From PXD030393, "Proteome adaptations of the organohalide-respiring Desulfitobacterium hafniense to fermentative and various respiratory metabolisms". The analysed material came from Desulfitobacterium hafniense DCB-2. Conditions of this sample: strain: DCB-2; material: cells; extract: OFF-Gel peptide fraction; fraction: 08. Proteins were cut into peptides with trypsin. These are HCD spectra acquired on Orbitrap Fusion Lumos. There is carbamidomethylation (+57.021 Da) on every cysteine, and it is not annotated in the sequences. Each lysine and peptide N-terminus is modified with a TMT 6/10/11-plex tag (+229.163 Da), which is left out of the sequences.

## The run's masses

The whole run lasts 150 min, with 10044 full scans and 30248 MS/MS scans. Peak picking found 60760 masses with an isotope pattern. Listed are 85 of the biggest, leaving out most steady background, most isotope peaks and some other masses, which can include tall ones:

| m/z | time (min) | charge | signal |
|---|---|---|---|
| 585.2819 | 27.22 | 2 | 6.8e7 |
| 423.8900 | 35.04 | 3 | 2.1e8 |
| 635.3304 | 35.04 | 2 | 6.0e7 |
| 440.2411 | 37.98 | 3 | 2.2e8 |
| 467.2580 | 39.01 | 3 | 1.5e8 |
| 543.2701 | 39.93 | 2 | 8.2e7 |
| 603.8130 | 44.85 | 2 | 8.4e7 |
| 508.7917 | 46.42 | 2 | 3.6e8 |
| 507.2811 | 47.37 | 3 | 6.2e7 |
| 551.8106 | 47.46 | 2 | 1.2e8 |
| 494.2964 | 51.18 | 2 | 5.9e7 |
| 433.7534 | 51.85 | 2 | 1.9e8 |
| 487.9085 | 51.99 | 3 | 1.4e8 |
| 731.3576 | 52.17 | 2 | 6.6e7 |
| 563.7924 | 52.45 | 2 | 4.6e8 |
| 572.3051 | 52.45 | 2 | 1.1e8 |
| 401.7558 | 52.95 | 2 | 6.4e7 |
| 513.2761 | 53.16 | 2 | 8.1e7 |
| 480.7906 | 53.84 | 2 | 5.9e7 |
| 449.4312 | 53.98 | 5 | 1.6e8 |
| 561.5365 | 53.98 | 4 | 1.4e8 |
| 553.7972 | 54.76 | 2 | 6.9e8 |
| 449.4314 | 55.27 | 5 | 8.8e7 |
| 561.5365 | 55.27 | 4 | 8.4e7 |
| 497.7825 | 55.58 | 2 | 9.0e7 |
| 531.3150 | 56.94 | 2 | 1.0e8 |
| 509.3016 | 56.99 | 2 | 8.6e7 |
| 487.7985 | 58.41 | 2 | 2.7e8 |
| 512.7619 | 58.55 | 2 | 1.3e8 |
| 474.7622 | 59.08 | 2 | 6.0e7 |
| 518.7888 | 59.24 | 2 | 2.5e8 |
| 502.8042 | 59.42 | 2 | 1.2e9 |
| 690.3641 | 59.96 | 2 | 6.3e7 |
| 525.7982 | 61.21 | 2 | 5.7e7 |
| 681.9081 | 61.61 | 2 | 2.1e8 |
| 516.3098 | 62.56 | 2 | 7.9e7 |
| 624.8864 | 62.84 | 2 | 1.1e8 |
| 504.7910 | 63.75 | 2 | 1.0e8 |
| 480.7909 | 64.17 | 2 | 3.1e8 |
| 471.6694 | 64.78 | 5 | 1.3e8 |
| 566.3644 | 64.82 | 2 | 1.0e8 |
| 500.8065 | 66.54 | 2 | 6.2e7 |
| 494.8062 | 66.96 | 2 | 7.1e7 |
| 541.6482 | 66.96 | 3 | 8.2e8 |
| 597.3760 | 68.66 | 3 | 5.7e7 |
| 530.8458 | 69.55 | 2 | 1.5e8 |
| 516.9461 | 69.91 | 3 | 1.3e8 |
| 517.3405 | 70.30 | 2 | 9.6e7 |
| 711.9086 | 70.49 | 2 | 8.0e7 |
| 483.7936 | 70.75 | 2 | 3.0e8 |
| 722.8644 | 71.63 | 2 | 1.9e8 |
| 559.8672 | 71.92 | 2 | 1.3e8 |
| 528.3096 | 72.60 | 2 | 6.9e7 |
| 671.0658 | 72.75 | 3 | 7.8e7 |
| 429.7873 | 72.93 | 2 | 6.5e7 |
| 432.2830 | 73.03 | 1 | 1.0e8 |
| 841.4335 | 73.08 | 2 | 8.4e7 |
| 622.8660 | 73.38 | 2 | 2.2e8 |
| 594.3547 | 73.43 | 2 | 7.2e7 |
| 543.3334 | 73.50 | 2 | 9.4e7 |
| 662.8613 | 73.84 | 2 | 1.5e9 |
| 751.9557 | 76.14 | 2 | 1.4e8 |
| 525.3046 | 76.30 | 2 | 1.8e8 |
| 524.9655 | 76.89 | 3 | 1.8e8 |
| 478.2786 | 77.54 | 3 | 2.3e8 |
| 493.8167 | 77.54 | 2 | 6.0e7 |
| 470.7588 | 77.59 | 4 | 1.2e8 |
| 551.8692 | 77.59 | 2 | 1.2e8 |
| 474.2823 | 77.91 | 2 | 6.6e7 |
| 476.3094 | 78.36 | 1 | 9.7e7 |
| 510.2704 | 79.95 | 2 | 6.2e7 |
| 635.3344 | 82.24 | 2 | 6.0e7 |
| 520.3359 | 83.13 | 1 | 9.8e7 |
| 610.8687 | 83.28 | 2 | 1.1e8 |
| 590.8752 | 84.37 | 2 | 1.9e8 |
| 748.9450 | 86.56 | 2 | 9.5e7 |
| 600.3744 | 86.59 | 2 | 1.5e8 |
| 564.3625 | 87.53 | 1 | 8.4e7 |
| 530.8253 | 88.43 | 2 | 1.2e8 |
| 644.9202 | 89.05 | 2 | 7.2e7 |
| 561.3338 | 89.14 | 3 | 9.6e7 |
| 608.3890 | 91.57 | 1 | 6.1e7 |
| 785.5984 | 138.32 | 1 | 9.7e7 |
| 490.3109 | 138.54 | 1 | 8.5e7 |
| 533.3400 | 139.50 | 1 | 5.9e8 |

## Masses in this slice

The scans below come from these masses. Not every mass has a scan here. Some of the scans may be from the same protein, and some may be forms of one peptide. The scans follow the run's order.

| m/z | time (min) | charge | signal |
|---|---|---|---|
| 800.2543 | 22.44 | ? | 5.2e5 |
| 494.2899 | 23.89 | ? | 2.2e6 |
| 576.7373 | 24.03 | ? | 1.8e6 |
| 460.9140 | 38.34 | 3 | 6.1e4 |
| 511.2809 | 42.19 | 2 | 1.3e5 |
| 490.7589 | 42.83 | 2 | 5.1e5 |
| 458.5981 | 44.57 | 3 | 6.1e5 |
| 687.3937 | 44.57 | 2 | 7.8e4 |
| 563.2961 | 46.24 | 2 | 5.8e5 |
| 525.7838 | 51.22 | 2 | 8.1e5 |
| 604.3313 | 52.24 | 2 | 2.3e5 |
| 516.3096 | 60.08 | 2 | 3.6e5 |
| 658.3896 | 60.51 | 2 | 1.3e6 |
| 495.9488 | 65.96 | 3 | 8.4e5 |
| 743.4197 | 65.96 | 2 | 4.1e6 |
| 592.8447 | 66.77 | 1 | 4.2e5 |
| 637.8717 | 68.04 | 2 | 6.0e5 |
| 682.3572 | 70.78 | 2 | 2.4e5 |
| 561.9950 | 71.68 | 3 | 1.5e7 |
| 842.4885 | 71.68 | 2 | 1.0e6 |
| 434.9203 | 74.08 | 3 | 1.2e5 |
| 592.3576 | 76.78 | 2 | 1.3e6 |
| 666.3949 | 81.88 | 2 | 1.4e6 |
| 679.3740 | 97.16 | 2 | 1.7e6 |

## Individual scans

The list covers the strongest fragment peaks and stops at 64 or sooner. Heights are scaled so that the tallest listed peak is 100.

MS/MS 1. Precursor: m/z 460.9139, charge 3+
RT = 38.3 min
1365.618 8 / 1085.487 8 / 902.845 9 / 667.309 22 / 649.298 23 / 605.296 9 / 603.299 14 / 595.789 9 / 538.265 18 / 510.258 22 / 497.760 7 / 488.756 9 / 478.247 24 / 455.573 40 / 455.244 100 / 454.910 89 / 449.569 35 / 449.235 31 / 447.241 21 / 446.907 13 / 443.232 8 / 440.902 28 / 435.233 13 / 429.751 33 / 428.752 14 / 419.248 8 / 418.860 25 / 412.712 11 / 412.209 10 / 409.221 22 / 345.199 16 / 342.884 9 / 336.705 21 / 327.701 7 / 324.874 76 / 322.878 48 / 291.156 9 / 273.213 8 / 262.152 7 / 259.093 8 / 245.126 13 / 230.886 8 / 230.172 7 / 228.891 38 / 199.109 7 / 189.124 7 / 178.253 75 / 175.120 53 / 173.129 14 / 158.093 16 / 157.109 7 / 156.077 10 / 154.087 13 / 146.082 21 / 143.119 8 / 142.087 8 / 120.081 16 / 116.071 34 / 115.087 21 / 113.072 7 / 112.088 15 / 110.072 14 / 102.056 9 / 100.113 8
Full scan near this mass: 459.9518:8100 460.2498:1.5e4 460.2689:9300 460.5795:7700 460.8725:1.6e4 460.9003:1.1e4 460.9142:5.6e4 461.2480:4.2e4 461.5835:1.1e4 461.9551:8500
Matched peaks: precursor-H2O+++ 13C (455.244), precursor-H2O+++ (454.910), y1+ (175.120), b6-NH3++ (478.247), y5-H2O+ (649.298), y5+ (667.309), y3+ (409.221), y8-NH3++ (510.258), y4+ (538.265), y1-NH3+ (158.093), b1+ (345.199), Imm-F (120.081), Imm-R-NH3 (112.088), y2-NH3+ (245.126), y6++ (412.209), Imm-E (102.056), y1-H2O+ (157.109), y2+ (262.152), cleaved tag (230.172)
Match: DGRREEFSR, firm, 98%
Protein: Transcriptional repressor NrdR (nrdR, B8G0R5)

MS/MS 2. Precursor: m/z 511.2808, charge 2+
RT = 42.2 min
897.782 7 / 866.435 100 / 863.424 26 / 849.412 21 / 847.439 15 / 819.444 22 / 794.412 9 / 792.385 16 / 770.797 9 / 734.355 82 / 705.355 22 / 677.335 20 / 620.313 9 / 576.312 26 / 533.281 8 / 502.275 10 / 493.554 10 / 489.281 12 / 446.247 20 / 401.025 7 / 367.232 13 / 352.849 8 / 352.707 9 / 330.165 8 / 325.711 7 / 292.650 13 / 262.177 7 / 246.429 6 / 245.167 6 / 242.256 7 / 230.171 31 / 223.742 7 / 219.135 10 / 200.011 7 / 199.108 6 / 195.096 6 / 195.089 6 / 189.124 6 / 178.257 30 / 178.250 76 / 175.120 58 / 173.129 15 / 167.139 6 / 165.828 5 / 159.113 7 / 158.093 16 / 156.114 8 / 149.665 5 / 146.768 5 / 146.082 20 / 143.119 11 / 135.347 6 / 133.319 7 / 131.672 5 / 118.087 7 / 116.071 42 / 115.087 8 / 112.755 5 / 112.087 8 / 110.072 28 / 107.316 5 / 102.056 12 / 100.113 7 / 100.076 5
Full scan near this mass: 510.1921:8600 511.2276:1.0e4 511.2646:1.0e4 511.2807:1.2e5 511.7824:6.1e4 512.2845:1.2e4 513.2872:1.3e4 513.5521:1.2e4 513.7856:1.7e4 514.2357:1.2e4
Matched peaks: b6+ (734.355), y1+ (175.120), cleaved tag (230.171), y6+ (576.312), a7+ (819.444), y7+ (705.355), b2+ (446.247), b5+ (677.335), y1-NH3+ (158.093), b7+ (847.439), Imm-E (102.056), y5+ (489.281), precursor-H2O++ (502.275), b4+ (620.313), Imm-R-NH3 (112.087), b3+ (533.281)
Match: SESSGGLR, firm, 99%
Protein: FAD linked oxidase domain protein (Dhaf_4518, B8FWM1)

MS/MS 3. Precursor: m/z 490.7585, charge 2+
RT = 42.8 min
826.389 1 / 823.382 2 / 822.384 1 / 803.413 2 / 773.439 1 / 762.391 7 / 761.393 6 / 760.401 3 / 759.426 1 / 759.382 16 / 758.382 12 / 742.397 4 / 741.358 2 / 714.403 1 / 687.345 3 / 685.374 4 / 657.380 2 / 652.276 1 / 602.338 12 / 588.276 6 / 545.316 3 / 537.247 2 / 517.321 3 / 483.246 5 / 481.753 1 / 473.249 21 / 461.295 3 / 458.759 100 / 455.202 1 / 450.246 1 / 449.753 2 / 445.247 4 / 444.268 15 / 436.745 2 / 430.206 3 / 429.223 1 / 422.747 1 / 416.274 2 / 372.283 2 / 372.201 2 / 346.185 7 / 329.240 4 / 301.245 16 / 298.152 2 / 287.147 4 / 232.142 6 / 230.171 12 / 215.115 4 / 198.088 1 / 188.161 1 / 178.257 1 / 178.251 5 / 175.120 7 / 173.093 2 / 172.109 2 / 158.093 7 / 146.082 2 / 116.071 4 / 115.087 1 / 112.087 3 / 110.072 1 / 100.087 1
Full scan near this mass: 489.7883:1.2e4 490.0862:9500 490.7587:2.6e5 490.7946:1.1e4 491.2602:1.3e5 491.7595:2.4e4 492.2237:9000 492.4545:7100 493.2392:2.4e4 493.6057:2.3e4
Matched peaks: precursor-CH4SO++ (458.759), y5-CH4SO+ (473.249), a1+ (301.245), b2+ (444.268), b4+ (602.338), cleaved tag (230.171), y1-NH3+ (158.093), y1+ (175.120), y2+ (232.142), y6-CH4SO+ (588.276), b6-CH4SO+ (742.397), b1+ (329.240), y2-NH3+ (215.115), b5-CH4SO+ (685.374), a3+ (517.321), b3+ (545.316), Imm-R-NH3 (112.087), y5+ (537.247), y4-CH4SO+ (372.201), a2+ (416.274), precursor-H2O++ (481.753), y6+ (652.276)
Match: VDTGM[+15.9949]GR, firm, 99%
Protein: Alanine racemase (Dhaf_1342, B8G280)

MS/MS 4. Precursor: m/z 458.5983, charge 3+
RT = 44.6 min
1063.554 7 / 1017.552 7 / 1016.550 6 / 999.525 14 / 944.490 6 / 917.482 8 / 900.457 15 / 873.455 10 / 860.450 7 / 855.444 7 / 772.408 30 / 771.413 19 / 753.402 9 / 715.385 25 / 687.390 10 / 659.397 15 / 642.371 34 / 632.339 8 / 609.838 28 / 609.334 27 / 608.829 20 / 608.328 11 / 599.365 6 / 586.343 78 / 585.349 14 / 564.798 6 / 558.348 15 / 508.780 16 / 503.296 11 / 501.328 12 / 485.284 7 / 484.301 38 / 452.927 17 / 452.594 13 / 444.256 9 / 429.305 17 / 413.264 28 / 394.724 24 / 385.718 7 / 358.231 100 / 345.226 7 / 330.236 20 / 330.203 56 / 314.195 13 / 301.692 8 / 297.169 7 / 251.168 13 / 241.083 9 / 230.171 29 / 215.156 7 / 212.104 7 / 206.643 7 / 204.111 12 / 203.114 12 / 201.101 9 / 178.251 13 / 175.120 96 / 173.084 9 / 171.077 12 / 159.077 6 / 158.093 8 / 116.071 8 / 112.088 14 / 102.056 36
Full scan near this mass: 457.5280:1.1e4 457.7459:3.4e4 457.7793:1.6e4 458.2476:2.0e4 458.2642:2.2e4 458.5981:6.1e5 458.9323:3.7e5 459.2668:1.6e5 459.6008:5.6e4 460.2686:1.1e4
Matched peaks: b1+ (358.231), y1+ (175.120), b3+ (586.343), y6++ (330.203), y4-NH3+ (484.301), Imm-E (102.056), y6-NH3+ (642.371), b5+ (772.408), cleaved tag (230.171), y3-NH3+ (413.264), b4+ (715.385), y7++ (394.724), a1+ (330.236), y7-NH3+ (771.413), precursor-H2O+++ 13C (452.927), a2+ (429.305), y9++ (508.780), a3+ (558.348), y8-NH3+ (900.457), y6+ (659.397), Imm-R-NH3 (112.088), y9-NH3+ (999.525), y5-NH3+ (585.349), y2-NH3+ (314.195), y4++ (251.168), precursor-H2O+++ (452.594), y4+ (501.328), b6+ (873.455), precursor++ (687.390), y5++ (301.692), y8+ (917.482), y1-NH3+ (158.093), y7-H2O++ (385.718), b6-H2O+ (855.444), y9+ 13C (1017.552), internal GT (159.077), b7+ (944.490), y9+ (1016.550)
Match: QVEEGTAVRR, firm, 99%
Protein: Transcriptional repressor NrdR (nrdR, B8G0R5)

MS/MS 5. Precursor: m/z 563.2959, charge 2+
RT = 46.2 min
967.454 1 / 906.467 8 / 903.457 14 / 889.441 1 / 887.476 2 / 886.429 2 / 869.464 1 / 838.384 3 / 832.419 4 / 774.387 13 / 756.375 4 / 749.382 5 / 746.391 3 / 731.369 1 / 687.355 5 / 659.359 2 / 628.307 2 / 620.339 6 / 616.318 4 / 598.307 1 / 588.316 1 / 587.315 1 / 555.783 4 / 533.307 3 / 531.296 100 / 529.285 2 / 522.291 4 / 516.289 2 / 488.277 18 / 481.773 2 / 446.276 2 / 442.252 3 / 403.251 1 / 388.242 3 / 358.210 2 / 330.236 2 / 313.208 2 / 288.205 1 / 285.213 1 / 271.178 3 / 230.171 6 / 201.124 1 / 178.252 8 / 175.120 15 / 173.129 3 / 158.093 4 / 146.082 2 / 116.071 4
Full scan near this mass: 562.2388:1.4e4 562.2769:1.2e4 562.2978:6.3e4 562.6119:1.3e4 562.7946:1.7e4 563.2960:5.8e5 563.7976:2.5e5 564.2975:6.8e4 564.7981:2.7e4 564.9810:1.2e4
Matched peaks: precursor-CH4SO++ (531.296), y1+ (175.120), b6-CH4SO+ (774.387), cleaved tag (230.171), y6+ (620.339), b5-CH4SO+ (687.355), y7+ (749.382), b4-CH4SO+ (616.318), y1-NH3+ (158.093), y5+ (533.307), y2-NH3+ (271.178), b2-CH4SO+ (442.252), b6+ (838.384), y3-NH3+ (358.210), b7-CH4SO+ (887.476), b3-CH4SO+ (529.285), y4+ (446.276), y2+ (288.205), y7-H2O+ (731.369)
Match: M[+15.9949]ESSASLR, firm, 99%
Protein: NADH dehydrogenase (Ubiquinone) 30 kDa subunit (Dhaf_4284, B8FUL9)

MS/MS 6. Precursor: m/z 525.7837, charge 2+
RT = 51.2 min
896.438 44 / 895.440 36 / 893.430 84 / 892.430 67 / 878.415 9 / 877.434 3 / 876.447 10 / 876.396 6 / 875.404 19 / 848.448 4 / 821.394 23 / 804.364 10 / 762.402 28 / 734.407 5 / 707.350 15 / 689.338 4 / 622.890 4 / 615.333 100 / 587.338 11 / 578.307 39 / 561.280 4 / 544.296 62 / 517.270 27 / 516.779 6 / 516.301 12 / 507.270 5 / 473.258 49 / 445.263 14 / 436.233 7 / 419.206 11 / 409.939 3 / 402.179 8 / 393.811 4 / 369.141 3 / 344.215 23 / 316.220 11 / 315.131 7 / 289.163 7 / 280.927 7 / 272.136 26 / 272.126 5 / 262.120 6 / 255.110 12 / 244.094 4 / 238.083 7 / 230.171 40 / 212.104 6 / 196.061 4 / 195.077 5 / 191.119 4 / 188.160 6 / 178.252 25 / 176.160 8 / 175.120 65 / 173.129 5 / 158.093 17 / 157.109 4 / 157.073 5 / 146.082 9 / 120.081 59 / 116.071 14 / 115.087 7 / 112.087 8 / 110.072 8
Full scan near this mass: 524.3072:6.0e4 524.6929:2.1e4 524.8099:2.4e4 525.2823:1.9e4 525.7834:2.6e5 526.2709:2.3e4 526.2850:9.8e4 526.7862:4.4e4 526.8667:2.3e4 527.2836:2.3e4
Matched peaks: b4+ (615.333), y1+ (175.120), b3+ (544.296), Imm-F (120.081), b2+ (473.258), cleaved tag (230.171), y5+ (578.307), b5+ (762.402), precursor-NH3++ (517.270), y2-NH3+ (272.136), b1+ (344.215), y1-NH3+ (158.093), y6+ (707.350), a2+ (445.263), a3+ (516.301), a4+ (587.338), a1+ (316.220), y3-NH3+ (419.206), b6+ (876.447), Imm-R-NH3 (112.087), y2+ (289.163), y3+ (436.233), internal FN (262.120), precursor-H2O++ (516.779), a5+ (734.407), y4+ (507.270), internal EAA (272.126), y5-NH3+ (561.280), a6+ (848.448), y6-H2O+ (689.338), y1-H2O+ (157.109)
Match: NEAAFNR, firm, 99%
Protein: Prokaryotic membrane lipoprotein lipid attachment site profile (Dhaf_3690, B8FR19)

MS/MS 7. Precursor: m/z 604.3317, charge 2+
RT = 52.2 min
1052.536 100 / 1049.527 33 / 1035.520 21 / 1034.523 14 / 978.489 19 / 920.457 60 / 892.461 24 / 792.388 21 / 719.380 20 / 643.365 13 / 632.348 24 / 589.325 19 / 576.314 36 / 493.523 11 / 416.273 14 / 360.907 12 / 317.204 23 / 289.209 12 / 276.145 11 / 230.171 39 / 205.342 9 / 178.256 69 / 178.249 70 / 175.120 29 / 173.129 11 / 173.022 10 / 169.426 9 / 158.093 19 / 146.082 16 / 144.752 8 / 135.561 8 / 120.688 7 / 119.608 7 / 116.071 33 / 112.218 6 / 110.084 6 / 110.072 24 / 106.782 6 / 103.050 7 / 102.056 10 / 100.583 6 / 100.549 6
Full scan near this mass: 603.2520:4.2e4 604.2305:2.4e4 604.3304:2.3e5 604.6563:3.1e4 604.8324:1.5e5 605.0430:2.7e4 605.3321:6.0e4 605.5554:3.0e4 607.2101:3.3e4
Relative to scan 2, this peptide measures about 186.10 Da heavier. Shared peaks include that scan's y1+ and y6+. Moved by the same mass: scan 2's b2+ to 632.348 (b4+ here), b3+ to 719.380 (b5+ here), b6+ to 920.457 (b8+ here).
Matched peaks: b8+ (920.457), cleaved tag (230.171), y6+ (576.314), y1+ (175.120), a8+ (892.461), b4+ (632.348), b1+ (317.204), y8+ (792.388), b5+ (719.380), y1-NH3+ (158.093), b2+ (416.273), a1+ (289.209), Imm-E (102.056)
Match: SVSESSGGLR, firm, 99%
Protein: FAD linked oxidase domain protein (Dhaf_4518, B8FWM1)

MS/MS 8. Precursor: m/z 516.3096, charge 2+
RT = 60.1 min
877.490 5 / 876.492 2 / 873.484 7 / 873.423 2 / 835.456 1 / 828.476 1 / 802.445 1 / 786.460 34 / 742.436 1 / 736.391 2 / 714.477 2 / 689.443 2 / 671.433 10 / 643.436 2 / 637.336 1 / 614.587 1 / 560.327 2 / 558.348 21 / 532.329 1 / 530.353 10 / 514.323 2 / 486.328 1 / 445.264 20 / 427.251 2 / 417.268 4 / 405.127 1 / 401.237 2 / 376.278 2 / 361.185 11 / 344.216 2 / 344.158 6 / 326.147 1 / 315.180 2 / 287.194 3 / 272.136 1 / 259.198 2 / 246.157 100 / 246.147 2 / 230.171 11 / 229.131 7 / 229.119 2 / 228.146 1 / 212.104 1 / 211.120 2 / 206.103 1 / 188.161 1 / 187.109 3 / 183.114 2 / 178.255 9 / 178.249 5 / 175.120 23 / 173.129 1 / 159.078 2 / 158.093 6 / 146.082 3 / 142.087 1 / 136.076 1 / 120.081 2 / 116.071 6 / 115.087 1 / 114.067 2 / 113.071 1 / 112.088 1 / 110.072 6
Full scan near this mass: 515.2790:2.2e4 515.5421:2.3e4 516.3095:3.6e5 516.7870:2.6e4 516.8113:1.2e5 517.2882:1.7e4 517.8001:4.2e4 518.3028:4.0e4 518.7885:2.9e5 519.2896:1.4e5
Matched peaks: y2+ (246.157), b6+ (786.460), y1+ (175.120), b4+ (558.348), b3+ (445.264), y3+ (361.185), cleaved tag (230.171), a4+ (530.353), b5+ (671.433), y2-NH3+ (229.131), y1-NH3+ (158.093), y3-NH3+ (344.158), a3+ (417.268), b1+ (287.194), b2+ (344.216), a5+ (643.436), internal GT (159.078), a1+ (259.198), b3-H2O+ (427.251), internal IN[+0.9840] (229.119), y2-H2O+ (228.146), Imm-R-NH3 (112.088)
Match: GGTIIN[+0.9840]AR, firm, 99%
Protein: Nitrogen regulatory protein P-II (Dhaf_1144, B8G0Y8)

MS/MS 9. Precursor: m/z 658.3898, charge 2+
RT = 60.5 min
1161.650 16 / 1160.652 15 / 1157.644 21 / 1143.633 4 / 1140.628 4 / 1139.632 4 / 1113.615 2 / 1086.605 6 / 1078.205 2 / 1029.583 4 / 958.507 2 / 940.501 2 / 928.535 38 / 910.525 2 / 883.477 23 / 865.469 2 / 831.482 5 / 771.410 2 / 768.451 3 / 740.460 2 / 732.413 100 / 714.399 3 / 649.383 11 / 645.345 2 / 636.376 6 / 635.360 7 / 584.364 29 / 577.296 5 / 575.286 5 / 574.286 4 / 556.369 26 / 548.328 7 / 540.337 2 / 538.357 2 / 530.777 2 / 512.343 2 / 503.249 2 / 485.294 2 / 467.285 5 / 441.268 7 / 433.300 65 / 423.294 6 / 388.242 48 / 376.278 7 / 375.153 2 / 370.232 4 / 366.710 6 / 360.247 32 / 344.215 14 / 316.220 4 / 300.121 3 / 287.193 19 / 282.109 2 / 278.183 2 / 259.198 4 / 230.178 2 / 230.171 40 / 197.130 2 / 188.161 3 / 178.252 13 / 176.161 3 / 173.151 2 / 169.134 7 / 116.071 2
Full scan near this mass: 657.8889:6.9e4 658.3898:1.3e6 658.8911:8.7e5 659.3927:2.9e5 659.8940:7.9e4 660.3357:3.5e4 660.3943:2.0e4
Matched peaks: y5+ (732.413), y2+ (433.300), b2+ (388.242), cleaved tag (230.171), y7+ (928.535), a2+ (360.247), b4+ (584.364), a4+ (556.369), b7+ (883.477), b1+ (287.193), precursor-H2O++ (649.383), y3+ (548.328), y4+ (635.360), internal PV-CO (169.134), y1+ (376.278), y5++ (366.710), y6+ (831.482), b3-H2O+ (467.285), b2-H2O+ (370.232), a1+ (259.198), y8+ (1029.583), internal PSD (300.121), b6+ (768.451), y5-H2O+ (714.399), b7-H2O+ (865.469), b3+ (485.294), y7-H2O+ (910.525), internal PV (197.130), b8+ (940.501), a6+ (740.460), internal PSD-H2O (282.109)
Match: GTPVPSDGK, firm, 99%
Protein: Uncharacterized protein (Dhaf_3035, B8FZZ7)

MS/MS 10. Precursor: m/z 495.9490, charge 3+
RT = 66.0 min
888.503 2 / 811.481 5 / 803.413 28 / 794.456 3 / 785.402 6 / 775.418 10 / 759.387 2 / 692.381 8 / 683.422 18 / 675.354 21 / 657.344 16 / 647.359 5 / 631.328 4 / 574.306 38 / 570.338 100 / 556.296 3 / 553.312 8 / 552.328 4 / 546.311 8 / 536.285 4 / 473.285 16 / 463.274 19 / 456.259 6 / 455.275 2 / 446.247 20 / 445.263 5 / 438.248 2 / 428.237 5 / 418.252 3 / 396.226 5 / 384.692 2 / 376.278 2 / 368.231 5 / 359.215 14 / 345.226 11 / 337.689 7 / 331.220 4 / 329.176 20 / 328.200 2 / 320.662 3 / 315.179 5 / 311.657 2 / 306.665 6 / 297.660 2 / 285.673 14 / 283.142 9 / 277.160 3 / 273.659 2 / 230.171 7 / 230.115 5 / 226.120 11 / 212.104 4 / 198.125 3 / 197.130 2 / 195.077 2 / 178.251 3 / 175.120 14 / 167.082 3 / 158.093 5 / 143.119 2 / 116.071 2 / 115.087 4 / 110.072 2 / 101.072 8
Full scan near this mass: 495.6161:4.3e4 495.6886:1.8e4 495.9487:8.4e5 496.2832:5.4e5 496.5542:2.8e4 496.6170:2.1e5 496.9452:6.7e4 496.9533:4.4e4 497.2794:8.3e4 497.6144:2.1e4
Matched peaks: y5+ (570.338), b3+ (574.306), b5+ (803.413), b4+ (675.354), b2+ (446.247), y6+ (683.422), b4-H2O+ (657.344), y4+ (473.285), b1+ (359.215), y5++ (285.673), y1+ (175.120), y3+ (345.226), internal PQ (226.120), a5+ (775.418), internal PQG (283.142), Imm-Q (101.072), y5-NH3+ (553.312), a3+ (546.311), cleaved tag (230.171), b5-H2O+ (785.402), y4-NH3+ (456.259), b2-H2O+ (428.237), internal QT (230.115), a4+ (647.359), y1-NH3+ (158.093), internal LPQG (396.226), y7+ (811.481), internal QT-H2O (212.104), a1+ (331.220), internal PQ-CO (198.125), b3-H2O+ (556.296), a2+ (418.252), y5-NH3++ (277.160), y7-NH3+ (794.456), y3-NH3+ (328.200), y4-H2O+ (455.275)
Match: ESQTQLPQGIR, firm, 99%
Protein: Histidine biosynthesis bifunctional protein HisIE (hisI, B8FP25)

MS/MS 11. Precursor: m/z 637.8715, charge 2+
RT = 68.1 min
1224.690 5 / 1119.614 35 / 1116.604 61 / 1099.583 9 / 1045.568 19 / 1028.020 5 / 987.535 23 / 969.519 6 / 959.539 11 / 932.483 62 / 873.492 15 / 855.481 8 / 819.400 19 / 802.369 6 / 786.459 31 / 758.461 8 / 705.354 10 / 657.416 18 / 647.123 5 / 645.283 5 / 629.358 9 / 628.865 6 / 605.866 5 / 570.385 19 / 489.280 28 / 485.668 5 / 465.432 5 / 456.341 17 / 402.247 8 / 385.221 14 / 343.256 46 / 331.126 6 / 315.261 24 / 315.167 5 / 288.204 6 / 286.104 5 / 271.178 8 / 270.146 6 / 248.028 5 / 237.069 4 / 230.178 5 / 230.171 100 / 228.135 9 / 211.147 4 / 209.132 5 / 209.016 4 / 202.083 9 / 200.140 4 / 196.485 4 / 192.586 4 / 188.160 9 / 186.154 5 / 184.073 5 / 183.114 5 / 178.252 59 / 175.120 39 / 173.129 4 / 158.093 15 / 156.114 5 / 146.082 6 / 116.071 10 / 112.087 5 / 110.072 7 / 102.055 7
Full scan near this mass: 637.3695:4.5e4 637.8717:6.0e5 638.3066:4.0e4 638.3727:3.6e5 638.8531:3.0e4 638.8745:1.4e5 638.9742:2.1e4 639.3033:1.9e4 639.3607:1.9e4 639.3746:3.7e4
Matched peaks: cleaved tag (230.171), y8+ (932.483), b1+ (343.256), y1+ (175.120), b5+ (786.459), y4+ (489.280), a1+ (315.261), b7+ (987.535), b3+ (570.385), y7+ (819.400), b4+ (657.416), b2+ (456.341), b6+ (873.492), y1-NH3+ (158.093), y3-NH3+ (385.221), a7+ (959.539), y6+ (705.354), internal NS (202.083), internal IN (228.135), precursor-NH3++ (629.358), y2-NH3+ (271.178), y3+ (402.247), a5+ (758.461), b6-H2O+ (855.481), Imm-E (102.055), internal NSE (331.126), y7-NH3+ (802.369), precursor-H2O++ (628.865), y2+ (288.204), b7-H2O+ (969.519), internal INS (315.167), Imm-R-NH3 (112.087), internal NS-H2O (184.073), internal IN-CO (200.140)
Match: IINSESNIR, firm, 99%
Protein: Efflux transporter, RND family, MFP subunit (Dhaf_1550, B8FP75)

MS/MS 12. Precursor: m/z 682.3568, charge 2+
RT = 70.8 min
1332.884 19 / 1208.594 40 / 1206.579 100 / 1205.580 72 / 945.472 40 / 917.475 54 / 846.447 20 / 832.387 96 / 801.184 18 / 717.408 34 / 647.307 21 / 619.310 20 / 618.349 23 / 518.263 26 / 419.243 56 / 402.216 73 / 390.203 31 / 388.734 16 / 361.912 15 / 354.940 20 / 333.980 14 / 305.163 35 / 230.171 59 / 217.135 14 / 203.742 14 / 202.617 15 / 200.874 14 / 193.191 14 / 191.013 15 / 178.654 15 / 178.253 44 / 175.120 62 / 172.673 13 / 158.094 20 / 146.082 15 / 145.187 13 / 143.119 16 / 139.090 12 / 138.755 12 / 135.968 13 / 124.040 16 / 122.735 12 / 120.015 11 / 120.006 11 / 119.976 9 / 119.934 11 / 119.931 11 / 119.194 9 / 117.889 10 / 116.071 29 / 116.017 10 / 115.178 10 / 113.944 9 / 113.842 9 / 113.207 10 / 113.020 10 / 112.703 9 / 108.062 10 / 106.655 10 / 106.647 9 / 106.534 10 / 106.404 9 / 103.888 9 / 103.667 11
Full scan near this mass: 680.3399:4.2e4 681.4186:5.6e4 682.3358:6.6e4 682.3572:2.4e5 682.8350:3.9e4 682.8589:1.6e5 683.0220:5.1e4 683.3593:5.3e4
Matched peaks: b5+ (832.387), y3-NH3+ (402.216), y1+ (175.120), cleaved tag (230.171), y3+ (419.243), a6+ (917.475), b6+ (945.472), y2-NH3+ (305.163), y6+ (717.408), b1+ (390.203), b2+ (518.263), b3+ (647.307), y1-NH3+ (158.094), a3+ (619.310), y7+ (846.447)
Match: CQEQGIPFR, good, 85%
Protein: UDP-N-acetylenolpyruvoylglucosamine reductase (murB, B8FT55)

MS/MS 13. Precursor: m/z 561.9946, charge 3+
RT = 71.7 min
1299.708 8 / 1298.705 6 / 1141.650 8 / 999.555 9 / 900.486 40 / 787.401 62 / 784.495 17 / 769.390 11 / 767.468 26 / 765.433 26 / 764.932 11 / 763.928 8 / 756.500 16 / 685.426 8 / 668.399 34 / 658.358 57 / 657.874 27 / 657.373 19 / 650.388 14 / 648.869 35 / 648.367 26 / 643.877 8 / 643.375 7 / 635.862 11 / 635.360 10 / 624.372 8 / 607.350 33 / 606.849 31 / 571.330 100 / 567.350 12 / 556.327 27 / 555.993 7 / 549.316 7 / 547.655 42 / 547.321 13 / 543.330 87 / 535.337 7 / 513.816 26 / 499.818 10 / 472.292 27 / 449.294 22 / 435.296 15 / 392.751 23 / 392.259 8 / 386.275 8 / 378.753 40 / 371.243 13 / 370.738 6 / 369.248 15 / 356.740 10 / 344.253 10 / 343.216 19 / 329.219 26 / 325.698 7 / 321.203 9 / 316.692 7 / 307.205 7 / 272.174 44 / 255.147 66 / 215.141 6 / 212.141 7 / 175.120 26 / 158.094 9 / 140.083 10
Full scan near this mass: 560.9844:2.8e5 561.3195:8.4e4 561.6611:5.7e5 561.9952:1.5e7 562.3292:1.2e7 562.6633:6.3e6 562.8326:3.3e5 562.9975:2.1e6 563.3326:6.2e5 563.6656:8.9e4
Matched peaks: b8++ (571.330), y5+ (543.330), y2-NH3+ (255.147), y7+ (787.401), y6+ (658.358), y2+ (272.174), y8+ (900.486), b10-H2O++ 13C (648.869), b4-NH3+ (668.399), b9++ 13C (607.350), b9++ (606.849), y4+ (472.292), b10++ 13C (657.874), b7++ (513.816), b5-NH3+ (767.468), y1+ (175.120), b10-H2O++ (648.367), b5++ (392.751), b6++ (449.294), b10++ (657.373), b4++ (343.216), b5+ (784.495), a5+ (756.500), y3+ (371.243), b3-NH3+ (567.350), y7-H2O+ (769.390), y9+ (999.555), y1-NH3+ (158.094), b1+ (386.275), b8+ (1141.650), b4+ (685.426), y12+ 13C (1299.708), precursor-H2O+++ (555.993), y12+ (1298.705)
Match: RPTTVLEDATVPR, firm, 99%
Protein: FAD linked oxidase domain protein (Dhaf_4518, B8FWM1)

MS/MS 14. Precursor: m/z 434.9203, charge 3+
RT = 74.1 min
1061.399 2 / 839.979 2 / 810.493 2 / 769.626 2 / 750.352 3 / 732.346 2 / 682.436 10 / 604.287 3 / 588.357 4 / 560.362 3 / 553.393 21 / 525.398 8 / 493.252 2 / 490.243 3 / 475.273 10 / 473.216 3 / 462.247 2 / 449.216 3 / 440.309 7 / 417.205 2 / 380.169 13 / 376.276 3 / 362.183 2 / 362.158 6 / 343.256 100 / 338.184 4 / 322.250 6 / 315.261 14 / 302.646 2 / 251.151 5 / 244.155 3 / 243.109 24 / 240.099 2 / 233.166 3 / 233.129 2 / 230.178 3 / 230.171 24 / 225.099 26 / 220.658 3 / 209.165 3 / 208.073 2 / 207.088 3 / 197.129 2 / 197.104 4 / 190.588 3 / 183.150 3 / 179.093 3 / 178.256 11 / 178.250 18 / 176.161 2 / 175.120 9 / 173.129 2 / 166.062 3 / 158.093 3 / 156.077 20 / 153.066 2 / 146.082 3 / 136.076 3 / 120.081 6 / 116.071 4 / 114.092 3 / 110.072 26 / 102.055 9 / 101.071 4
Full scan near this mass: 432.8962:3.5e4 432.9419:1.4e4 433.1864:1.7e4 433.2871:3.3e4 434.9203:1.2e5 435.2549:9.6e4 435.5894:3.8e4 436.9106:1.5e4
Matched peaks: b1+ (343.256), y2-H2O+ (225.099), Imm-H (110.072), y2+ (243.109), cleaved tag (230.171), b3+ (553.393), y1+ (156.077), a1+ (315.261), y3+ (380.169), b4+ (682.436), Imm-E (102.055), a3+ (525.398), b2+ (440.309), y3-H2O+ (362.158), internal IH (251.151), Imm-Q (101.071), internal IHS (338.184), y3++ (190.588), y5-NH3+ (604.287), y6+ (750.352), y6-H2O+ (732.346), b5+ (810.493), y5-NH3++ (302.646), y4+ (493.252)
Match: IPLEQIHSH, firm, 99%
Protein: DNA-directed DNA polymerase (Dhaf_0050, B8FY14)

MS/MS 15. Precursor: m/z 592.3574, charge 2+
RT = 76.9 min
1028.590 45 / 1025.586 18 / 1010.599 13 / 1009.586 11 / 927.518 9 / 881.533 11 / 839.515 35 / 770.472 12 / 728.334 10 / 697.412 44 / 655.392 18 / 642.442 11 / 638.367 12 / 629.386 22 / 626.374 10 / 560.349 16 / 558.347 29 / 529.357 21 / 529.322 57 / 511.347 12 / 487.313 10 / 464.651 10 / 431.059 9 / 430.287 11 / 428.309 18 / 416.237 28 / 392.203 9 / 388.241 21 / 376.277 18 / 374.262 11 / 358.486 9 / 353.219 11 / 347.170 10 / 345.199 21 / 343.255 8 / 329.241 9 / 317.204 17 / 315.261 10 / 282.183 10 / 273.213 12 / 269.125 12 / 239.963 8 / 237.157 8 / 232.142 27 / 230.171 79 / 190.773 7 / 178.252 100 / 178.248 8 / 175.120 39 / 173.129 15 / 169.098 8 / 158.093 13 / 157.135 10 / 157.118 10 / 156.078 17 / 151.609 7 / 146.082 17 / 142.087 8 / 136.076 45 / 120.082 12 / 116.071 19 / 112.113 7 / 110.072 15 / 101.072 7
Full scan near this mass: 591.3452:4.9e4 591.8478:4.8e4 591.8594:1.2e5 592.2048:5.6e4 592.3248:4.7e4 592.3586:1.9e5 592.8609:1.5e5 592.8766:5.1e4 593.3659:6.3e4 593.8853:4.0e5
Matched peaks: cleaved tag (230.171), b3+ (529.322), b5+ (697.412), y1+ (175.120), y8+ (839.515), b2+ (416.237), b1+ (345.199), a2+ (388.241), y6+ (655.392), a1+ (317.204), b8+ 13C (1010.599), y1-NH3+ (158.093), y6-NH3+ (638.367), b8+ (1009.586), internal ALPA (353.219), b7+ (881.533), b4+ (626.374), internal ALP (282.183), Imm-Q (101.072)
Match: N[+0.9840]ALPALAQR, firm, 99%
Protein: FAD linked oxidase domain protein (Dhaf_4518, B8FWM1)

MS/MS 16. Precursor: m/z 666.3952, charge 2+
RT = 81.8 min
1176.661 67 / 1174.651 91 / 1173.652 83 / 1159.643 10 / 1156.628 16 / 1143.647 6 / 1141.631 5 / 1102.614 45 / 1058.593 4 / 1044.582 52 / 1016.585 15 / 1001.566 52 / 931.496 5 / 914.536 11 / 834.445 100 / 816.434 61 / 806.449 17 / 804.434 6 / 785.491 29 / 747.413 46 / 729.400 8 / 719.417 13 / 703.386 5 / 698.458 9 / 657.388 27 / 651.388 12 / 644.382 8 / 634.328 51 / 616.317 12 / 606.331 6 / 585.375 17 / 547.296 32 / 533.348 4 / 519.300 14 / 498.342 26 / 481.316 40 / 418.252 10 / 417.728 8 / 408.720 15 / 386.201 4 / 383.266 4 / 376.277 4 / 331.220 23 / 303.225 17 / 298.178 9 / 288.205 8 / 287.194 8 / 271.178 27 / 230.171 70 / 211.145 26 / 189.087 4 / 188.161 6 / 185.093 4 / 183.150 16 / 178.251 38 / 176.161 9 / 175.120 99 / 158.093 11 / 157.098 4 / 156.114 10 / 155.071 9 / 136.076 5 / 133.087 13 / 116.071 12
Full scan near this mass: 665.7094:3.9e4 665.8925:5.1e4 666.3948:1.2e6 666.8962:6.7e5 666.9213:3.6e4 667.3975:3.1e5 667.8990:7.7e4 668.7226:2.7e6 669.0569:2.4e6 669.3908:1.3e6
Matched peaks: b6+ (834.445), y1+ (175.120), cleaved tag (230.171), b6-H2O+ (816.434), b8+ (1044.582), y9+ (1001.566), b4+ (634.328), b5+ (747.413), y4-NH3+ (481.316), b3+ (547.296), y7+ (785.491), y2-NH3+ (271.178), precursor-H2O++ (657.388), y4+ (498.342), internal PL (211.145), b1+ (331.220), a1+ (303.225), a6+ (806.449), y5+ (585.375), internal PL-CO (183.150), a8+ (1016.585), a3+ (519.300), a5+ (719.417), b4-H2O+ (616.317), y8+ (914.536), y1-NH3+ (158.093), b2+ (418.252), y6+ (698.458), internal LSP (298.178), b5-H2O+ (729.400), y2+ (288.205), a4+ (606.331), b7+ (931.496), internal SP-CO (157.098), internal SP (185.093)
Match: TSESLSPLIR, firm, 99%
Protein: Extracellular solute-binding protein family 1 (Dhaf_4723, B8FYW6)

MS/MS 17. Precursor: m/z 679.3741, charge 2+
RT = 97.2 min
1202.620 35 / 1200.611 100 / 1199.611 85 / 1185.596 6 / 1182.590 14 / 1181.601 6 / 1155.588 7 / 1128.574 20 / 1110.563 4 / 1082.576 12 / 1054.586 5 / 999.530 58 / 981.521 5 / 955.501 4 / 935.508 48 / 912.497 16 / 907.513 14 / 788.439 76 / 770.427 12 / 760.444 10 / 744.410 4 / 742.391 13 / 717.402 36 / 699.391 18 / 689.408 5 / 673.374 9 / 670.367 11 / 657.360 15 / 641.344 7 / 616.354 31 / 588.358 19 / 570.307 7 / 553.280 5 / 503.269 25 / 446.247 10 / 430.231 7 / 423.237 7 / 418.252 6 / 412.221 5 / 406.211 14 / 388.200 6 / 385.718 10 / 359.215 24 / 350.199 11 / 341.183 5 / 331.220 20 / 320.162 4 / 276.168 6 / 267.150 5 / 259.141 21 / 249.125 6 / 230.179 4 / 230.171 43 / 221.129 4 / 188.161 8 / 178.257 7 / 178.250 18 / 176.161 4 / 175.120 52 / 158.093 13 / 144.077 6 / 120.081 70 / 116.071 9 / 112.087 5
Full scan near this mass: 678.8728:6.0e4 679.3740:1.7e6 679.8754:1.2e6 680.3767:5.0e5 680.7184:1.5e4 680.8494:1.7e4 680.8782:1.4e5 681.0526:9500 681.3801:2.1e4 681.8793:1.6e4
Matched peaks: b6+ (788.439), Imm-F (120.081), y9+ (999.530), y1+ (175.120), b7+ (935.508), cleaved tag (230.171), b5+ (717.402), b4+ (616.354), b3+ (503.269), b1+ (359.215), y2-NH3+ (259.141), a1+ (331.220), a4+ (588.358), b5-H2O+ (699.391), y8+ (912.497), y3-NH3+ (406.211), a7+ (907.513), y1-NH3+ (158.093), y6+ (742.391), b6-H2O+ (770.427), b8+ (1082.576), precursor-H2O++ (670.367), a6+ (760.444), b2+ (446.247), y3+ (423.237), y5+ (641.344), y4+ (570.307), y2+ (276.168), a2+ (418.252), internal FT (249.125), y4-NH3+ (553.280), a8+ (1054.586), a5+ (689.408), y9-H2O+ (981.521), Imm-R-NH3 (112.087), internal TAF (320.162), internal FT-CO (221.129)
Match: ESGITAFFTR, firm, 99%
Protein: Serine/threonine transporter SstT (sstT, Q24XD0)

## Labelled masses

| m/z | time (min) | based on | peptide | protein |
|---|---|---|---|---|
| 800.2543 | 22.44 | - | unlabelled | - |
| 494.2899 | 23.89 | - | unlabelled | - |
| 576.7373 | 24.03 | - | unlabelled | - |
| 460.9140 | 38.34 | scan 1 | DGRREEFSR | nrdR |
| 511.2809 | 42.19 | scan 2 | SESSGGLR | FAD linked oxidase domain protein (B8FWM1) |
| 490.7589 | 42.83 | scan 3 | VDTGM[+15.9949]GR | Alanine racemase (B8G280) |
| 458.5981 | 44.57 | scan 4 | QVEEGTAVRR | nrdR |
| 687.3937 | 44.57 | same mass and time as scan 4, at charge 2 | QVEEGTAVRR | nrdR |
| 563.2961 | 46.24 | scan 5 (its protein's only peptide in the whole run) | M[+15.9949]ESSASLR | NADH dehydrogenase (Ubiquinone) 30 kDa subunit (B8FUL9) (rests on one peptide) |
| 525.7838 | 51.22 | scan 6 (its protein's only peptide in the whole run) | NEAAFNR | Prokaryotic membrane lipoprotein lipid attachment site profile (B8FR19) (rests on one peptide) |
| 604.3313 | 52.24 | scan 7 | SVSESSGGLR | FAD linked oxidase domain protein (B8FWM1) |
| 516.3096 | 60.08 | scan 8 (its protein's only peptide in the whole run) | GGTIIN[+0.9840]AR | Nitrogen regulatory protein P-II (B8G0Y8) (rests on one peptide) |
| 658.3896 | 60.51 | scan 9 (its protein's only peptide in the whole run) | GTPVPSDGK | Uncharacterized protein (B8FZZ7) (rests on one peptide) |
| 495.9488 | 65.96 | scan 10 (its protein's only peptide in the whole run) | ESQTQLPQGIR | hisI (rests on one peptide) |
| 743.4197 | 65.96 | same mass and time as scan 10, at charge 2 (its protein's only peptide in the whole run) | ESQTQLPQGIR | hisI (rests on one peptide) |
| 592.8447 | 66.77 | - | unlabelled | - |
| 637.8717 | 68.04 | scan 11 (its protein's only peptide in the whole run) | IINSESNIR | Efflux transporter, RND family, MFP subunit (B8FP75) (rests on one peptide) |
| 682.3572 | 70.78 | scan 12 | CQEQGIPFR | murB |
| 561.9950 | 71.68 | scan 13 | RPTTVLEDATVPR | FAD linked oxidase domain protein (B8FWM1) |
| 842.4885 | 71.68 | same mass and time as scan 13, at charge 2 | RPTTVLEDATVPR | FAD linked oxidase domain protein (B8FWM1) |
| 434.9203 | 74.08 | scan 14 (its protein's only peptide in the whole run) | IPLEQIHSH | DNA-directed DNA polymerase (B8FY14) (rests on one peptide) |
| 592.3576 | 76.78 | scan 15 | N[+0.9840]ALPALAQR | FAD linked oxidase domain protein (B8FWM1) |
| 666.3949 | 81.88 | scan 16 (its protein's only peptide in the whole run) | TSESLSPLIR | Extracellular solute-binding protein family 1 (B8FYW6) (rests on one peptide) |
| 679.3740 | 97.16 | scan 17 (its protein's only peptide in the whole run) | ESGITAFFTR | sstT (rests on one peptide) |

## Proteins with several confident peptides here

- Scans 1 and 4: 2 peptides of Transcriptional repressor NrdR (nrdR, B8G0R5). These scans cover residues 18-27 and 55-63 of its 154 residues.
- Scans 2, 7, 13 and 15: 4 peptides of FAD linked oxidase domain protein (Dhaf_4518, B8FWM1). These scans cover residues 145-154 and 326-347 of its 462 residues.